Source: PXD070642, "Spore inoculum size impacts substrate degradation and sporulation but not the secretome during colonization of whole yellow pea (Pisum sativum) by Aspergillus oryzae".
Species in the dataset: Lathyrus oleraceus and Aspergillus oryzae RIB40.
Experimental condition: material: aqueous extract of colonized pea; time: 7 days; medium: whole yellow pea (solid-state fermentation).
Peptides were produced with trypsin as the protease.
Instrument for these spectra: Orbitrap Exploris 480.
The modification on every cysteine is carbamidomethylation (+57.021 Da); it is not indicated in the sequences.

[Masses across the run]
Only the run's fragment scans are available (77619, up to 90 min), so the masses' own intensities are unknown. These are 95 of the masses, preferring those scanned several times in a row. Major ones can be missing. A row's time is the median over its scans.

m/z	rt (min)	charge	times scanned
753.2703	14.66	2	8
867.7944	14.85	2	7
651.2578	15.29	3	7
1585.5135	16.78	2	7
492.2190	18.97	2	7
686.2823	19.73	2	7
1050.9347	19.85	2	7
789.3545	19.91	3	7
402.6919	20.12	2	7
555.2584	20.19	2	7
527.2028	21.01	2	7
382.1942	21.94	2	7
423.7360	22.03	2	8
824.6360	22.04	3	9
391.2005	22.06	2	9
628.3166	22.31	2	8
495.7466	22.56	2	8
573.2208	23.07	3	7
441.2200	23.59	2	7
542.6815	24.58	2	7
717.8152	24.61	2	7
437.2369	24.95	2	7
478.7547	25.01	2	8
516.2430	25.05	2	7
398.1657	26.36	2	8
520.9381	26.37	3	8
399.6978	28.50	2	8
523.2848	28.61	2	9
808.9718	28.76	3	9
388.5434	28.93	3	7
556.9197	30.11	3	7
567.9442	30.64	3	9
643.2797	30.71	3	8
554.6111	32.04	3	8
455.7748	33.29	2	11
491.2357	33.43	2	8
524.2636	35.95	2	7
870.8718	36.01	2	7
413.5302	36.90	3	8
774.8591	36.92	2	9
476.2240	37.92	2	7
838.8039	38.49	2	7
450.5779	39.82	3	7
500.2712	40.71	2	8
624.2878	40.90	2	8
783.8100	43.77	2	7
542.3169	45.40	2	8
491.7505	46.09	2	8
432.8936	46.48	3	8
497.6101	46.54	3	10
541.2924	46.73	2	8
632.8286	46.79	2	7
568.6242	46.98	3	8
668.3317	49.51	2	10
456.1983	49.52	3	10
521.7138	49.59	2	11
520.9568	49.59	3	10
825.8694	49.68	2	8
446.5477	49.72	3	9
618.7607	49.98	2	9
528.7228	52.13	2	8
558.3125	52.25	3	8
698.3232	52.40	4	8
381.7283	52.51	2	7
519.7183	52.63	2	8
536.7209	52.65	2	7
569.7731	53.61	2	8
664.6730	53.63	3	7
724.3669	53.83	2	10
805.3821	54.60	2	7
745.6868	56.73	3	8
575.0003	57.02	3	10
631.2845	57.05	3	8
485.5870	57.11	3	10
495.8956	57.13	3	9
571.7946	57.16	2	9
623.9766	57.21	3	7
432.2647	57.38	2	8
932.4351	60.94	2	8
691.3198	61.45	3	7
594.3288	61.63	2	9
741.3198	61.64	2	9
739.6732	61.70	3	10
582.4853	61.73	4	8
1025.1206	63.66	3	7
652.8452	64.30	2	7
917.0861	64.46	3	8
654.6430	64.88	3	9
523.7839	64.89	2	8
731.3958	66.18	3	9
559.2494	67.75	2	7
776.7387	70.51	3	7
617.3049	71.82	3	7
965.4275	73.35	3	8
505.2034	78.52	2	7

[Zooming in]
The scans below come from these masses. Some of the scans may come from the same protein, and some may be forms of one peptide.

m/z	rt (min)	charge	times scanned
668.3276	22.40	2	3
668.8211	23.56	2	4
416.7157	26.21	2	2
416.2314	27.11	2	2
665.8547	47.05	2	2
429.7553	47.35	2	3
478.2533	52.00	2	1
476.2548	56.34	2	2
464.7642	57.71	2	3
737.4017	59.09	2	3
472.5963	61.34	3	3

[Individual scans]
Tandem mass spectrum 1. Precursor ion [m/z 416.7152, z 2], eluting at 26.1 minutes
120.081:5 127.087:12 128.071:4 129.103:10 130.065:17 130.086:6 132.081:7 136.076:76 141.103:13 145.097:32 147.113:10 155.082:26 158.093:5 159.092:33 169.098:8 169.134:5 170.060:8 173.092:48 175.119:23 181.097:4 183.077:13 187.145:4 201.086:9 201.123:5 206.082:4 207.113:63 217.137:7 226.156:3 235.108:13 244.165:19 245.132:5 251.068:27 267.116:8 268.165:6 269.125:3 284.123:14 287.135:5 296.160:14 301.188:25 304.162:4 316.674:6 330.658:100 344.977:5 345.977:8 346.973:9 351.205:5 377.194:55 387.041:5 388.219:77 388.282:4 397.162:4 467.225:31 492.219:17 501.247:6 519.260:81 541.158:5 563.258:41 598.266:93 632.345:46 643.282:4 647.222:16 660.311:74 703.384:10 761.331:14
Interpreted peaks: 129.10 [y(1)-18] | 130.09 [y(1)-17] | 147.11 [y(1)] | 173.09 [a(2)] | 183.08 [b(2)-18] | 201.09 [b(2)] | 226.16 [y(2)-18] | 244.17 [y(2)] | 296.16 [b(3)-18] | 301.19 [y(3)] | 316.67 [y(6)(2+)] | 388.22 [y(4)] | 501.25 [y(5)-18] | 519.26 [y(5)] | 632.35 [y(6)] | 703.38 [y(7)]
Best candidate: EALMSGPK 99%

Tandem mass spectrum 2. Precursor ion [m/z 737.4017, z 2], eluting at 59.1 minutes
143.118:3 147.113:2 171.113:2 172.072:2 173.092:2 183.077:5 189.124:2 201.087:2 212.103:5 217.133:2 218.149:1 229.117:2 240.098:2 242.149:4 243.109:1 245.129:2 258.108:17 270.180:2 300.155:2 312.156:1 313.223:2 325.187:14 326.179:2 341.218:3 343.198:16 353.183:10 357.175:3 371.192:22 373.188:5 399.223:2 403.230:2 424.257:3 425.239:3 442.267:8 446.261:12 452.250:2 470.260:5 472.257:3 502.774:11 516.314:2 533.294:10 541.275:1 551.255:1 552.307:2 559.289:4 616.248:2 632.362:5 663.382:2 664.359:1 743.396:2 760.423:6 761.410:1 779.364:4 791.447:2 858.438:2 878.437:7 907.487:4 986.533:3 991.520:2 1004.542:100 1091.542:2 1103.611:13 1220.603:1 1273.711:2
Interpreted peaks: 147.11 [y(1)] | 173.09 [a(2)] | 183.08 [b(2)-18] | 201.09 [b(2)] | 217.13 [int PF-28] | 240.10 [b(3)-18] | 242.15 [int AGL] | 245.13 [int PF] | 258.11 [b(3)] | 270.18 [int GLV] | 341.22 [int AGLV] | 343.20 [a(4)] | 353.18 [b(4)-18] | 371.19 [b(4)] | 373.19 [int PFQ] | 442.27 [a(5)] | 446.26 [y(4)] | 452.25 [b(5)-18] | 470.26 [b(5)] | 472.26 [int VPFQ] | 502.77 [y(9)(2+)] | 533.29 [y(5)] | 552.31 [y(10)(2+)] | 559.29 [int PFQVS] | 632.36 [y(6)] | 664.36 [y(13)-17(2+)] | 743.40 [y(7)-17] | 760.42 [y(7)] | 907.49 [y(8)] | 986.53 [y(9)-18] | 1004.54 [y(9)] | 1103.61 [y(10)] | 1273.71 [y(12)]
Best candidate: EAGLVPFQVSPTTK 99%
Likely co-fragmented peptide: LGEHNIDVLEGNEQFINAAK (3+, m/z 737.70): 171.11 [b(2)] | 218.15 [y(2)] | 300.16 [b(3)] | 403.23 [y(4)] | 516.31 [y(5)] | 551.26 [b(5)] | 663.38 [y(6)] | 779.36 [b(7)] | 791.45 [y(7)] | 878.44 [b(8)] | 991.52 [b(9)] | 1091.54 [y(10)]

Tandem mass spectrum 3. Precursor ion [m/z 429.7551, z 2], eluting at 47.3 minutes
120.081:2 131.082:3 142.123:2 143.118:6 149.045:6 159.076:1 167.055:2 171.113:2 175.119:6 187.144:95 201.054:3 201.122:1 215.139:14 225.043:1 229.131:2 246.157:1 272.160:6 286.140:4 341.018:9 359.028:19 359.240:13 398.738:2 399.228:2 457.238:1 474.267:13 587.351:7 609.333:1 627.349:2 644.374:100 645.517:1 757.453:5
Interpreted peaks: 143.12 [int LG-28] | 171.11 [int LG] | 175.12 [y(1)] | 187.14 [a(2)] | 215.14 [b(2)] | 229.13 [y(2)-17] | 246.16 [y(2)] | 272.16 [b(3)] | 286.14 [int GID] | 359.24 [y(3)] | 457.24 [y(4)-17] | 474.27 [y(4)] | 587.35 [y(5)] | 627.35 [y(6)-17] | 644.37 [y(6)] | 757.45 [y(7)]
Best candidate: TLGIDIAR 99%

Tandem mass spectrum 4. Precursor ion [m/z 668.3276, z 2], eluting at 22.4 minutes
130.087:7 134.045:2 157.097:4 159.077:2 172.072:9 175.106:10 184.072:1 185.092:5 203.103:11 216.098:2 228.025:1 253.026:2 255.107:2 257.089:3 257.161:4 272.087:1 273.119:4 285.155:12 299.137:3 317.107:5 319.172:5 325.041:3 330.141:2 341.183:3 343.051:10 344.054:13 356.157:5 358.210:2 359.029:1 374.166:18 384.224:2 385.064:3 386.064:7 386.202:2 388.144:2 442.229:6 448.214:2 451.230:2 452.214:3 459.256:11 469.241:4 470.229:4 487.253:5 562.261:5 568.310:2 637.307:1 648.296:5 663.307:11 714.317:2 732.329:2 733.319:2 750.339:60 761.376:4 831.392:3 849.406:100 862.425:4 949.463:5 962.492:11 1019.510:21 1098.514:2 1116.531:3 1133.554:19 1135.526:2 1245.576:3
Interpreted peaks: 172.07 [int NG] | 175.11 [a(2)] | 185.09 [b(2)-18] | 203.10 [b(2)] | 216.10 [int TN] | 255.11 [int TNG-18] | 273.12 [int TNG] | 285.16 [int NGI] | 299.14 [b(3)-18] | 319.17 [y(3)] | 356.16 [b(4)-18] | 374.17 [b(4)] | 384.22 [int NGIV] | 386.20 [int TNGI] | 388.14 [int NESG] | 448.21 [y(4)] | 459.26 [a(5)] | 469.24 [b(5)-18] | 470.23 [b(5)-17] | 487.25 [b(5)] | 562.26 [y(5)] | 568.31 [b(6)-18] | 663.31 [y(6)] | 732.33 [y(7)-18] | 733.32 [y(7)-17] | 750.34 [y(7)] | 831.39 [y(8)-18] | 849.41 [y(8)] | 962.49 [y(9)] | 1019.51 [y(10)] | 1116.53 [y(11)-17] | 1133.55 [y(11)]
Best candidate: TTNGIVSTNESGR 99%

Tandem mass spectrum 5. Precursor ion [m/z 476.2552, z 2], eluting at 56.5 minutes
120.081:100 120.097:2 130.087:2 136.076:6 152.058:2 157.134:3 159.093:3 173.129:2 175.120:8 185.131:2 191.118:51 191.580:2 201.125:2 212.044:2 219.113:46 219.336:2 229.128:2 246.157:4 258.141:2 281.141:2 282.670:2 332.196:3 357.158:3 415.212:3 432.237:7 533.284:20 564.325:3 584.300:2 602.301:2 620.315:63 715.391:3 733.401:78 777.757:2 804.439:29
Interpreted peaks: 120.08 [immonium F] | 159.09 [immonium W] | 173.13 [int LS-28] | 175.12 [y(1)] | 191.12 [a(2)] | 201.13 [int LS] | 219.11 [b(2)] | 229.13 [y(2)-17] | 246.16 [y(2)] | 258.14 [y(4)-18(2+)] | 332.20 [b(3)] | 415.21 [y(3)-17] | 432.24 [y(3)] | 533.28 [y(4)] | 602.30 [y(5)-18] | 620.32 [y(5)] | 715.39 [y(6)-18] | 733.40 [y(6)] | 804.44 [y(7)]
Best candidate: FALSTWAR 99%

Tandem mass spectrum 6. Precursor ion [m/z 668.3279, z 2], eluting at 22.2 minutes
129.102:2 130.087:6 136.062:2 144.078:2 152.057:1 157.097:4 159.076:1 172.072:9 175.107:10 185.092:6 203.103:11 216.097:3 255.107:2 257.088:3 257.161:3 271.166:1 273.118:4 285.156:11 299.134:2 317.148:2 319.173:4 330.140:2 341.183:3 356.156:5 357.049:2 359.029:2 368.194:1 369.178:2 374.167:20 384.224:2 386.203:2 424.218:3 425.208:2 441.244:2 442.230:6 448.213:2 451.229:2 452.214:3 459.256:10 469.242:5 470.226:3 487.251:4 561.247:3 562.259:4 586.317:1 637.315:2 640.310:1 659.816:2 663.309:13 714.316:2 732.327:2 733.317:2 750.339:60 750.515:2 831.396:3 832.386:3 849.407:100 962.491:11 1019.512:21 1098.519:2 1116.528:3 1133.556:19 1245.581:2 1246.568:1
Same precursor as scan 4 and at about the same time. The peaks in common include scan 4's y(4), y(5), y(6), y(7), y(8), y(9), y(10) and y(11).
Interpreted peaks: 144.08 [int NG-28] | 172.07 [int NG] | 175.11 [a(2)] | 185.09 [b(2)-18] | 203.10 [b(2)] | 216.10 [int TN] | 255.11 [int TNG-18] | 273.12 [int TNG] | 285.16 [int NGI] | 299.13 [b(3)-18] | 317.15 [b(3)] | 319.17 [y(3)] | 356.16 [b(4)-18] | 374.17 [b(4)] | 384.22 [int NGIV] | 386.20 [int TNGI] | 425.21 [y(8)(2+)] | 448.21 [y(4)] | 459.26 [a(5)] | 469.24 [b(5)-18] | 470.23 [b(5)-17] | 487.25 [b(5)] | 562.26 [y(5)] | 586.32 [b(6)] | 659.82 [prec-17(2+)] | 663.31 [y(6)] | 732.33 [y(7)-18] | 733.32 [y(7)-17] | 750.34 [y(7)] | 831.40 [y(8)-18] | 832.39 [y(8)-17] | 849.41 [y(8)] | 962.49 [y(9)] | 1019.51 [y(10)] | 1116.53 [y(11)-17] | 1133.56 [y(11)]
Best candidate: TTNGIVSTNESGR 99%

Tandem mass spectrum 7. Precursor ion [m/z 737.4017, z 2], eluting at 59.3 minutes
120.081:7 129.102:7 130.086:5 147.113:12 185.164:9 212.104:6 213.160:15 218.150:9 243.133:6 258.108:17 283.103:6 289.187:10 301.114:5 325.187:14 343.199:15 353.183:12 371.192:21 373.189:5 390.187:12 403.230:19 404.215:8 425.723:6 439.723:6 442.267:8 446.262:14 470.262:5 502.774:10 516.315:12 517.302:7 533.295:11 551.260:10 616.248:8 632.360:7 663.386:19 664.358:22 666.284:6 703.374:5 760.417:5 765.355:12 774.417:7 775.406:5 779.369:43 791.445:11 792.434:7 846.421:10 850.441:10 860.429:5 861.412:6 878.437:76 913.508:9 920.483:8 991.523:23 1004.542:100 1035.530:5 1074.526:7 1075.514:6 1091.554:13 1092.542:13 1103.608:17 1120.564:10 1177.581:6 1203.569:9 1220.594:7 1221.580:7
The same precursor as scan 2 and at about the same time. Recurring here: that scan's y(1), y(4), y(5), y(6), y(7), y(9), y(9)(2+) and y(10).
Interpreted peaks: 120.08 [immonium F] | 129.10 [y(1)-18] | 130.09 [y(1)-17] | 147.11 [y(1)] | 258.11 [b(3)] | 343.20 [a(4)] | 353.18 [b(4)-18] | 371.19 [b(4)] | 373.19 [int PFQ] | 442.27 [a(5)] | 446.26 [y(4)] | 470.26 [b(5)] | 502.77 [y(9)(2+)] | 533.30 [y(5)] | 632.36 [y(6)] | 760.42 [y(7)] | 1004.54 [y(9)] | 1103.61 [y(10)]
Best candidate: EAGLVPFQVSPTTK 99%
Likely co-fragmented peptide: LGEHNIDVLEGNEQFINAAK (3+, m/z 737.70): 218.15 [y(2)] | 289.19 [y(3)] | 403.23 [y(4)] | 516.32 [y(5)] | 551.26 [b(5)] | 663.39 [y(6)] | 779.37 [b(7)] | 791.45 [y(7)] | 878.44 [b(8)] | 920.48 [y(8)] | 991.52 [b(9)] | 1091.55 [y(10)] | 1120.56 [b(10)] | 1177.58 [b(11)] | 1220.59 [y(11)]

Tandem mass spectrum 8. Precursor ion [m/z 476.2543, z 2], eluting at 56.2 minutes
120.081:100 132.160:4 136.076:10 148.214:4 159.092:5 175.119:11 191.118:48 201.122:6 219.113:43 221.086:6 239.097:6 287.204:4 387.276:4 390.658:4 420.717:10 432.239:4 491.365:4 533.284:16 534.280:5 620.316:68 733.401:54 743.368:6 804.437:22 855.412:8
The same precursor as scan 5 and at about the same time. Shared peaks include that scan's b(2), y(1), y(3), y(4), y(5), y(6) and y(7).
Interpreted peaks: 120.08 [immonium F] | 159.09 [immonium W] | 175.12 [y(1)] | 191.12 [a(2)] | 201.12 [int LS] | 219.11 [b(2)] | 432.24 [y(3)] | 533.28 [y(4)] | 620.32 [y(5)] | 733.40 [y(6)] | 804.44 [y(7)]
Best candidate: FALSTWAR 99%

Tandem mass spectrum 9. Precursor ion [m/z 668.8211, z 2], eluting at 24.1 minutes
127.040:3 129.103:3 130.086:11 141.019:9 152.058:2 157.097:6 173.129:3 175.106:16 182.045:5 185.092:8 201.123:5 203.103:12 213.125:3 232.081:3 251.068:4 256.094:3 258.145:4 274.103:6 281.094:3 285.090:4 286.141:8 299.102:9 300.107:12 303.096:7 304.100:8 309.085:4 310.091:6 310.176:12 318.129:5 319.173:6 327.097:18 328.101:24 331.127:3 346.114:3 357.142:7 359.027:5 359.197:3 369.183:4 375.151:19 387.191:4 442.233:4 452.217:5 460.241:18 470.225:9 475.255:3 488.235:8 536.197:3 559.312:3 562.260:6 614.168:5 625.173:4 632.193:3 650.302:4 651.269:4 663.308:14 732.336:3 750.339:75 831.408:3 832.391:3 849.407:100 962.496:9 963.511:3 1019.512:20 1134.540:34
Against scan 6, this peptide measures about 0.99 Da heavier. Recurring here: scan 6's b(2), y(3), y(5), y(6), y(7), y(8), y(9) and y(10). Shifted by that mass: scan 6's b(3) to 318.13, b(4) to 375.15, b(5) to 488.24, y(11) to 1134.54.
Interpreted peaks: 175.11 [a(2)] | 185.09 [b(2)-18] | 203.10 [b(2)] | 256.09 [int TN(deam)G-18] | 274.10 [int TN(deam)G] | 286.14 [int N(deam)GI] | 318.13 [b(3)] | 319.17 [y(3)] | 331.13 [int NES] | 357.14 [b(4)-18] | 375.15 [b(4)] | 387.19 [int TN(deam)GI] | 460.24 [a(5)] | 470.23 [b(5)-18] | 488.24 [b(5)] | 562.26 [y(5)] | 663.31 [y(6)] | 750.34 [y(7)] | 849.41 [y(8)] | 962.50 [y(9)] | 1019.51 [y(10)] | 1134.54 [y(11)]
Best candidate: TTN(deam)GIVSTNESGR 99%

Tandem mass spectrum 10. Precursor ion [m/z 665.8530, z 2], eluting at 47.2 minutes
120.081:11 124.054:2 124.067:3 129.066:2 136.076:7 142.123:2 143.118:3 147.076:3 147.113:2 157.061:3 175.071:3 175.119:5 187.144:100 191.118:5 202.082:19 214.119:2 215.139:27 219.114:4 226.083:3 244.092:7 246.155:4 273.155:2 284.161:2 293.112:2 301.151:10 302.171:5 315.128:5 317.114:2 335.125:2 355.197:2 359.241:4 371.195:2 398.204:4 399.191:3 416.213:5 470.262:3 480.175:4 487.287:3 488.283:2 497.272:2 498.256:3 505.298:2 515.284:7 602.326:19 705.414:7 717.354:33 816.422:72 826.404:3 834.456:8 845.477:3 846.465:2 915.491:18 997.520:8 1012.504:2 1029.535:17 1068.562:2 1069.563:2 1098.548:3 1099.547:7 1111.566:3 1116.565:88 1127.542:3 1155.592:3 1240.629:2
Interpreted peaks: 175.12 [y(1)] | 187.14 [a(2)] | 202.08 [int SN] | 214.12 [int NV] | 215.14 [b(2)] | 226.08 [int NE-18] | 244.09 [int NE] | 246.16 [y(2)] | 284.16 [b(3)-18] | 301.15 [int SNV] | 302.17 [b(3)] | 359.24 [y(3)] | 398.20 [b(4)-18] | 399.19 [b(4)-17] | 416.21 [b(4)] | 487.29 [a(5)] | 488.28 [y(4)] | 497.27 [b(5)-18] | 498.26 [b(5)-17] | 515.28 [b(5)] | 602.33 [y(5)] | 717.35 [y(6)] | 816.42 [y(7)] | 915.49 [y(8)] | 1012.50 [y(9)-17] | 1029.54 [y(9)] | 1098.55 [y(10)-18] | 1099.55 [y(10)-17] | 1116.57 [y(10)]
Best candidate: TISNVVDNELAR 99%
Likely co-fragmented peptide: SSSAYESLTSAVK (2+, m/z 665.33): 147.11 [y(1)] | 175.07 [b(2)] | 505.30 [y(5)] | 705.41 [y(7)] | 834.46 [y(8)] | 997.52 [y(9)] | 1068.56 [y(10)] | 1155.59 [y(11)]

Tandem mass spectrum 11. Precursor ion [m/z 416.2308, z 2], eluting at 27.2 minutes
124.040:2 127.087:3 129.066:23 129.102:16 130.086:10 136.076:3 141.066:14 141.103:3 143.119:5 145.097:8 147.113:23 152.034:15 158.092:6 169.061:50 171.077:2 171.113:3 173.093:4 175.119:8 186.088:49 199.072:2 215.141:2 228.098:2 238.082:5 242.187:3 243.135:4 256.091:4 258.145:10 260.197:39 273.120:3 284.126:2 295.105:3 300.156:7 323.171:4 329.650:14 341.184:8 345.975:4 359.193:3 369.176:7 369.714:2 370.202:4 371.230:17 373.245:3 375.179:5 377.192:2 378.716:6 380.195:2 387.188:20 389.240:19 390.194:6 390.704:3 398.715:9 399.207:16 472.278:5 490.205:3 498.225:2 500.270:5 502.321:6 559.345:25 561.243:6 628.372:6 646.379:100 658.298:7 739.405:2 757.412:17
Interpreted peaks: 129.10 [y(1)-18] | 130.09 [y(1)-17] | 143.12 [int GI-28] | 147.11 [y(1)] | 158.09 [a(2)] | 169.06 [b(2)-17] | 171.11 [int GI] | 186.09 [b(2)] | 215.14 [int IE-28] | 242.19 [y(2)-18] | 243.14 [int IE] | 256.09 [b(3)-17] | 258.15 [int SGI] | 260.20 [y(2)] | 273.12 [b(3)] | 300.16 [int GIE] | 371.23 [y(3)-18] | 378.72 [y(7)-18(2+)] | 387.19 [int SGIE] | 389.24 [y(3)] | 502.32 [y(4)] | 559.35 [y(5)] | 628.37 [y(6)-18] | 646.38 [y(6)] | 757.41 [y(7)-17]
Best candidate: GQSGIELK 95%

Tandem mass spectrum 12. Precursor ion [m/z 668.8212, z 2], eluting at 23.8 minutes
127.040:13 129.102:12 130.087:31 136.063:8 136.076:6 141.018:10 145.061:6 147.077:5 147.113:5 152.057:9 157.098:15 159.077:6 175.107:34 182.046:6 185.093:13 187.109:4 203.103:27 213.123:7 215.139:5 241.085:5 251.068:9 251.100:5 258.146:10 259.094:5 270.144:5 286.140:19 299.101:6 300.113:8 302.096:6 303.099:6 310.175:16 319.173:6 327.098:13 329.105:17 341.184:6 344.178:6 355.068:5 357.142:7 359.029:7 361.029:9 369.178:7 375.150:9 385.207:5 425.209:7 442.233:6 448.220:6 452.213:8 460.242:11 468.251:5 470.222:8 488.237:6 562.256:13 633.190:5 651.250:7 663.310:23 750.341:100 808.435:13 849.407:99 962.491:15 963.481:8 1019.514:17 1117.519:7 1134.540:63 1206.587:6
Same precursor as scan 9 and at about the same time. Shared peaks include scan 9's y(3), y(5), y(6), y(7), y(8), y(9), y(10) and y(11).
Interpreted peaks: 145.06 [int SG] | 175.11 [a(2)] | 185.09 [b(2)-18] | 187.11 [int VS] | 203.10 [b(2)] | 286.14 [int N(deam)GI] | 319.17 [y(3)] | 357.14 [b(4)-18] | 375.15 [b(4)] | 385.21 [int N(deam)GIV] | 425.21 [y(8)(2+)] | 448.22 [y(4)] | 460.24 [a(5)] | 470.22 [b(5)-18] | 488.24 [b(5)] | 562.26 [y(5)] | 663.31 [y(6)] | 750.34 [y(7)] | 849.41 [y(8)] | 962.49 [y(9)] | 1019.51 [y(10)] | 1117.52 [y(11)-17] | 1134.54 [y(11)]
Best candidate: TTN(deam)GIVSTNESGR 99%

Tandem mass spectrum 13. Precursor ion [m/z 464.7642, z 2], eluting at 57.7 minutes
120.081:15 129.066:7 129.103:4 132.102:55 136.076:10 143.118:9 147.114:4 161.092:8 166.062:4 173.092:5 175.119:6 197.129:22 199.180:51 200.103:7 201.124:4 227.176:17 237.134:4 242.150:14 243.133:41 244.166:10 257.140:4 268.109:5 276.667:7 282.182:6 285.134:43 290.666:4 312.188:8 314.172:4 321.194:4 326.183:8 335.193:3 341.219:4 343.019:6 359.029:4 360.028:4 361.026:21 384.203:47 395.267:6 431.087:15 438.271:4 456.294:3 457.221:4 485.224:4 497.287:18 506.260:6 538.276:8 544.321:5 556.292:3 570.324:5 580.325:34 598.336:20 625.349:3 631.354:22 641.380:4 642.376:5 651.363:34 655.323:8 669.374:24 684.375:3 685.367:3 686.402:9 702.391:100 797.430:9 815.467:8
Interpreted peaks: 120.08 [immonium F] | 132.10 [y(1)] | 173.09 [int TA] | 200.10 [int AQ] | 237.13 [int HV] | 242.15 [y(2)-18] | 243.13 [y(2)-17] | 257.14 [a(2)] | 285.13 [b(2)] | 290.67 [b(5)-18(2+)] | 314.17 [y(3)-17] | 326.18 [b(6)-18(2+)] | 335.19 [b(6)(2+)] | 384.20 [b(3)] | 497.29 [b(4)] | 580.33 [b(5)-18] | 598.34 [b(5)] | 641.38 [a(6)] | 651.36 [b(6)-18] | 669.37 [b(6)] | 797.43 [b(7)]
Best candidate: FHVLTAQL 99%

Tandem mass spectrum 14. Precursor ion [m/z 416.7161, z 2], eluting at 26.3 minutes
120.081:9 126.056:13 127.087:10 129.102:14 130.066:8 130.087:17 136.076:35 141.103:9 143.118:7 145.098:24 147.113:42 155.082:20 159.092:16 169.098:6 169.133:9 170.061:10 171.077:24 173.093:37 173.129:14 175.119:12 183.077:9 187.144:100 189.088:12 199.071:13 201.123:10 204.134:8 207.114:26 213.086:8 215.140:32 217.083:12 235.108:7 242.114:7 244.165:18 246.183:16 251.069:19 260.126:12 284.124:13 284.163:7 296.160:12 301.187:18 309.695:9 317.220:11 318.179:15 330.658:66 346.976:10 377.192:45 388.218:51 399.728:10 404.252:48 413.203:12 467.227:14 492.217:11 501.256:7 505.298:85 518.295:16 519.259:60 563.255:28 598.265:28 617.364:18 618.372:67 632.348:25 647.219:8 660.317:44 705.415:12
Same precursor as scan 1 and at about the same time. Shared peaks include scan 1's y(1), y(2), y(3), y(4), y(5) and y(6).
Interpreted peaks: 129.10 [y(1)-18] | 130.09 [y(1)-17] | 147.11 [y(1)] | 173.09 [a(2)] | 183.08 [b(2)-18] | 242.11 [int SGP] | 244.17 [y(2)] | 284.16 [y(3)-17] | 296.16 [b(3)-18] | 301.19 [y(3)] | 388.22 [y(4)] | 519.26 [y(5)] | 632.35 [y(6)]
Best candidate: EALMSGPK 99%

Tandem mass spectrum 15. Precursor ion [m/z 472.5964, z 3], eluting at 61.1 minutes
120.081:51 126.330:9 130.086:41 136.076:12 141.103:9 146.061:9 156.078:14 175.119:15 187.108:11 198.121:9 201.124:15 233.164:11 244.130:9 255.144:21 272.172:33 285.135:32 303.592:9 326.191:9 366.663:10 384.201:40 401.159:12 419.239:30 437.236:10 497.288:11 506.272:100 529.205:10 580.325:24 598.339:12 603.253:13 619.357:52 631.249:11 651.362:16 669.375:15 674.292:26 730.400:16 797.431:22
Compared with scan 13, the neutral mass is about 487.25 Da heavier. Recurring here: that scan's b(2), b(3), b(4), b(5), b(6) and b(7). Moved by the same mass: scan 13's y(1) to 619.36 (y(5) here).
Interpreted peaks: 120.08 [immonium F] | 175.12 [y(1)] | 201.12 [int LS] | 255.14 [y(2)-17] | 272.17 [y(2)] | 285.14 [b(2)] | 384.20 [b(3)] | 419.24 [y(3)] | 497.29 [b(4)] | 506.27 [y(4)] | 580.33 [b(5)-18] | 598.34 [b(5)] | 619.36 [y(5)] | 651.36 [b(6)-18] | 669.38 [b(6)] | 797.43 [b(7)]
Best candidate: FHVLTAQLSFPR 99%

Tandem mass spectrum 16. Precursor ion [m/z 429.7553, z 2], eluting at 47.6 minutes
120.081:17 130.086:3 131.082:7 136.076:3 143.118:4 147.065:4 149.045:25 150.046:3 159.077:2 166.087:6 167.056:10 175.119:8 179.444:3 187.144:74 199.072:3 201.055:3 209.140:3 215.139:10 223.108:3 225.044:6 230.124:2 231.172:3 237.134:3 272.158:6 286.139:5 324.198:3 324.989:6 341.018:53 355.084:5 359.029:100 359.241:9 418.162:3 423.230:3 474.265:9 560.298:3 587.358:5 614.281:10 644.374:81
The same precursor as scan 3 and at about the same time. Recurring here: that scan's b(2), b(3), y(1), y(3), y(4), y(5) and y(6).
Interpreted peaks: 175.12 [y(1)] | 187.14 [a(2)] | 215.14 [b(2)] | 272.16 [b(3)] | 286.14 [int GID] | 359.24 [y(3)] | 474.27 [y(4)] | 587.36 [y(5)] | 644.37 [y(6)]
Best candidate: TLGIDIAR 99%

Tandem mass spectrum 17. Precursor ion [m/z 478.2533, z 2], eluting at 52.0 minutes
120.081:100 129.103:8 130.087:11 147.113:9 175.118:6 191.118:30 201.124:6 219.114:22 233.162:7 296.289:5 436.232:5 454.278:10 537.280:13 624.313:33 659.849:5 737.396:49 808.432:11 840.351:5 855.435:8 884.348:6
Against scan 5, this peptide measures about 4.00 Da heavier. Recurring here: scan 5's b(2) and y(1). Shifted by that mass: that scan's y(3) to 436.23, y(4) to 537.28, y(5) to 624.31, y(6) to 737.40, y(7) to 808.43.
Interpreted peaks: 120.08 [immonium F] | 175.12 [y(1)] | 191.12 [a(2)] | 201.12 [int LS] | 219.11 [b(2)] | 436.23 [y(3)] | 537.28 [y(4)] | 624.31 [y(5)] | 737.40 [y(6)] | 808.43 [y(7)]
Best candidate: FALSTW(kyn)AR 85%

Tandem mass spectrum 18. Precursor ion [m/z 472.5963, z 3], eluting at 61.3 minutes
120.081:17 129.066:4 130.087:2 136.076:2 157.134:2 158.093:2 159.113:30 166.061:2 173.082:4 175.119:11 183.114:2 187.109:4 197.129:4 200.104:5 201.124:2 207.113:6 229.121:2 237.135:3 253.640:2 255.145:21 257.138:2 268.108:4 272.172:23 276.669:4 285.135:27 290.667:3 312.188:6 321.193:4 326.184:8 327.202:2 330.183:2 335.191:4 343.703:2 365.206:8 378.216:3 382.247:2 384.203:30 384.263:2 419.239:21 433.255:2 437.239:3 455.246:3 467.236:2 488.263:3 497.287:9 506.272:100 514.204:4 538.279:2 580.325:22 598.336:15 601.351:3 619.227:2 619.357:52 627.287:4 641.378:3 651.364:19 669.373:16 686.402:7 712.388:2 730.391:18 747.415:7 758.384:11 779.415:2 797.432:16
The same precursor as scan 15 and at about the same time. Shared peaks include that scan's b(5), b(6), b(7), y(1), y(2), y(3), y(4) and y(5).
Interpreted peaks: 120.08 [immonium F] | 158.09 [y(1)-17] | 175.12 [y(1)] | 183.11 [int LS-18] | 200.10 [int AQ] | 201.12 [int LS] | 237.14 [int HV] | 253.64 [y(4)(2+)] | 255.15 [y(2)-17] | 257.14 [a(2)] | 272.17 [y(2)] | 285.14 [b(2)] | 290.67 [b(5)-18(2+)] | 326.18 [b(6)-18(2+)] | 335.19 [b(6)(2+)] | 365.21 [y(6)-18(2+)] | 384.20 [b(3)] | 419.24 [y(3)] | 488.26 [y(4)-18] | 497.29 [b(4)] | 506.27 [y(4)] | 580.33 [b(5)-18] | 598.34 [b(5)] | 601.35 [y(5)-18] | 619.36 [y(5)] | 641.38 [a(6)] | 651.36 [b(6)-18] | 669.37 [b(6)] | 730.39 [y(6)-17] | 747.42 [y(6)] | 779.42 [b(7)-18] | 797.43 [b(7)]
Best candidate: FHVLTAQLSFPR 99%

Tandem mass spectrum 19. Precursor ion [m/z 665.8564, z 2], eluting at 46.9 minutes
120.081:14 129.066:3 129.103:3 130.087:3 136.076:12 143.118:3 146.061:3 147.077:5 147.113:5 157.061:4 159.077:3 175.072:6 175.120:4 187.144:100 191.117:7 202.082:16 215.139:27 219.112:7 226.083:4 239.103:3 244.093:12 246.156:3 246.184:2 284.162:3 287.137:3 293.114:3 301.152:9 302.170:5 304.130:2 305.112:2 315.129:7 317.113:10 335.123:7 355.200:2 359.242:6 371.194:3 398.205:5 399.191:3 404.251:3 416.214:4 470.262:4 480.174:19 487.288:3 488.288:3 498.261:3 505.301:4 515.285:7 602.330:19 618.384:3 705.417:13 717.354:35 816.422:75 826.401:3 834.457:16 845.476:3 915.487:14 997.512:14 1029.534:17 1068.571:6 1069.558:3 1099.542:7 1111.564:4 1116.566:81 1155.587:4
The same precursor as scan 10 and at about the same time. Recurring here: that scan's y(3), y(4), y(5), y(6), y(7), y(8), y(9) and y(10).
Interpreted peaks: 175.12 [y(1)] | 187.14 [a(2)] | 202.08 [int SN] | 215.14 [b(2)] | 226.08 [int NE-18] | 244.09 [int NE] | 246.16 [y(2)] | 284.16 [b(3)-18] | 301.15 [int SNV] | 302.17 [b(3)] | 359.24 [y(3)] | 398.21 [b(4)-18] | 399.19 [b(4)-17] | 416.21 [b(4)] | 487.29 [a(5)] | 488.29 [y(4)] | 498.26 [b(5)-17] | 515.29 [b(5)] | 602.33 [y(5)] | 717.35 [y(6)] | 816.42 [y(7)] | 826.40 [b(8)-17] | 915.49 [y(8)] | 1029.53 [y(9)] | 1099.54 [y(10)-17] | 1116.57 [y(10)]
Best candidate: TISNVVDNELAR 90%
Likely co-fragmented peptide: SSSAYESLTSAVK (2+, m/z 665.33): 147.11 [y(1)] | 175.07 [b(2)] | 404.25 [y(4)] | 505.30 [y(5)] | 618.38 [y(6)] | 705.42 [y(7)] | 834.46 [y(8)] | 1155.59 [y(11)]

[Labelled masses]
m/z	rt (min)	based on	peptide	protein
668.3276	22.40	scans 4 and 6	TTNGIVSTNESGR	DNA, SC020 (Q2U3S3)
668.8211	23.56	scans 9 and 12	TTN(deam)GIVSTNESGR	DNA, SC020 (Q2U3S3)
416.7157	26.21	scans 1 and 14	EALMSGPK	DNA, SC020 (Q2U3S3)
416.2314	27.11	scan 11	GQSGIELK	DNA, SC020 (Q2U3S3)
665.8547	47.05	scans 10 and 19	TISNVVDNELAR	DNA, SC020 (Q2U3S3)
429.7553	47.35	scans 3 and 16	TLGIDIAR	DNA, SC020 (Q2U3S3)
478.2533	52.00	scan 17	FALSTW(kyn)AR	DNA, SC020 (Q2U3S3)
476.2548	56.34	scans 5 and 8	FALSTWAR	DNA, SC020 (Q2U3S3)
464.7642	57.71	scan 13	FHVLTAQL	DNA, SC020 (Q2U3S3)
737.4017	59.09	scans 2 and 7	EAGLVPFQVSPTTK	DNA, SC020 (Q2U3S3)
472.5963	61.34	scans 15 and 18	FHVLTAQLSFPR	DNA, SC020 (Q2U3S3)

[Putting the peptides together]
- Scans 1, 2, 3, 4, 5, 6, 7, 8, 9, 10, 11, 12, 13, 14, 15, 16, 17, 18 and 19: 9 peptides of DNA, SC020 (AO090020000640, Q2U3S3). These scans cover residues 399-410, 421-436, 440-447, 457-482, 527-539 and 574-581 of its 593 residues.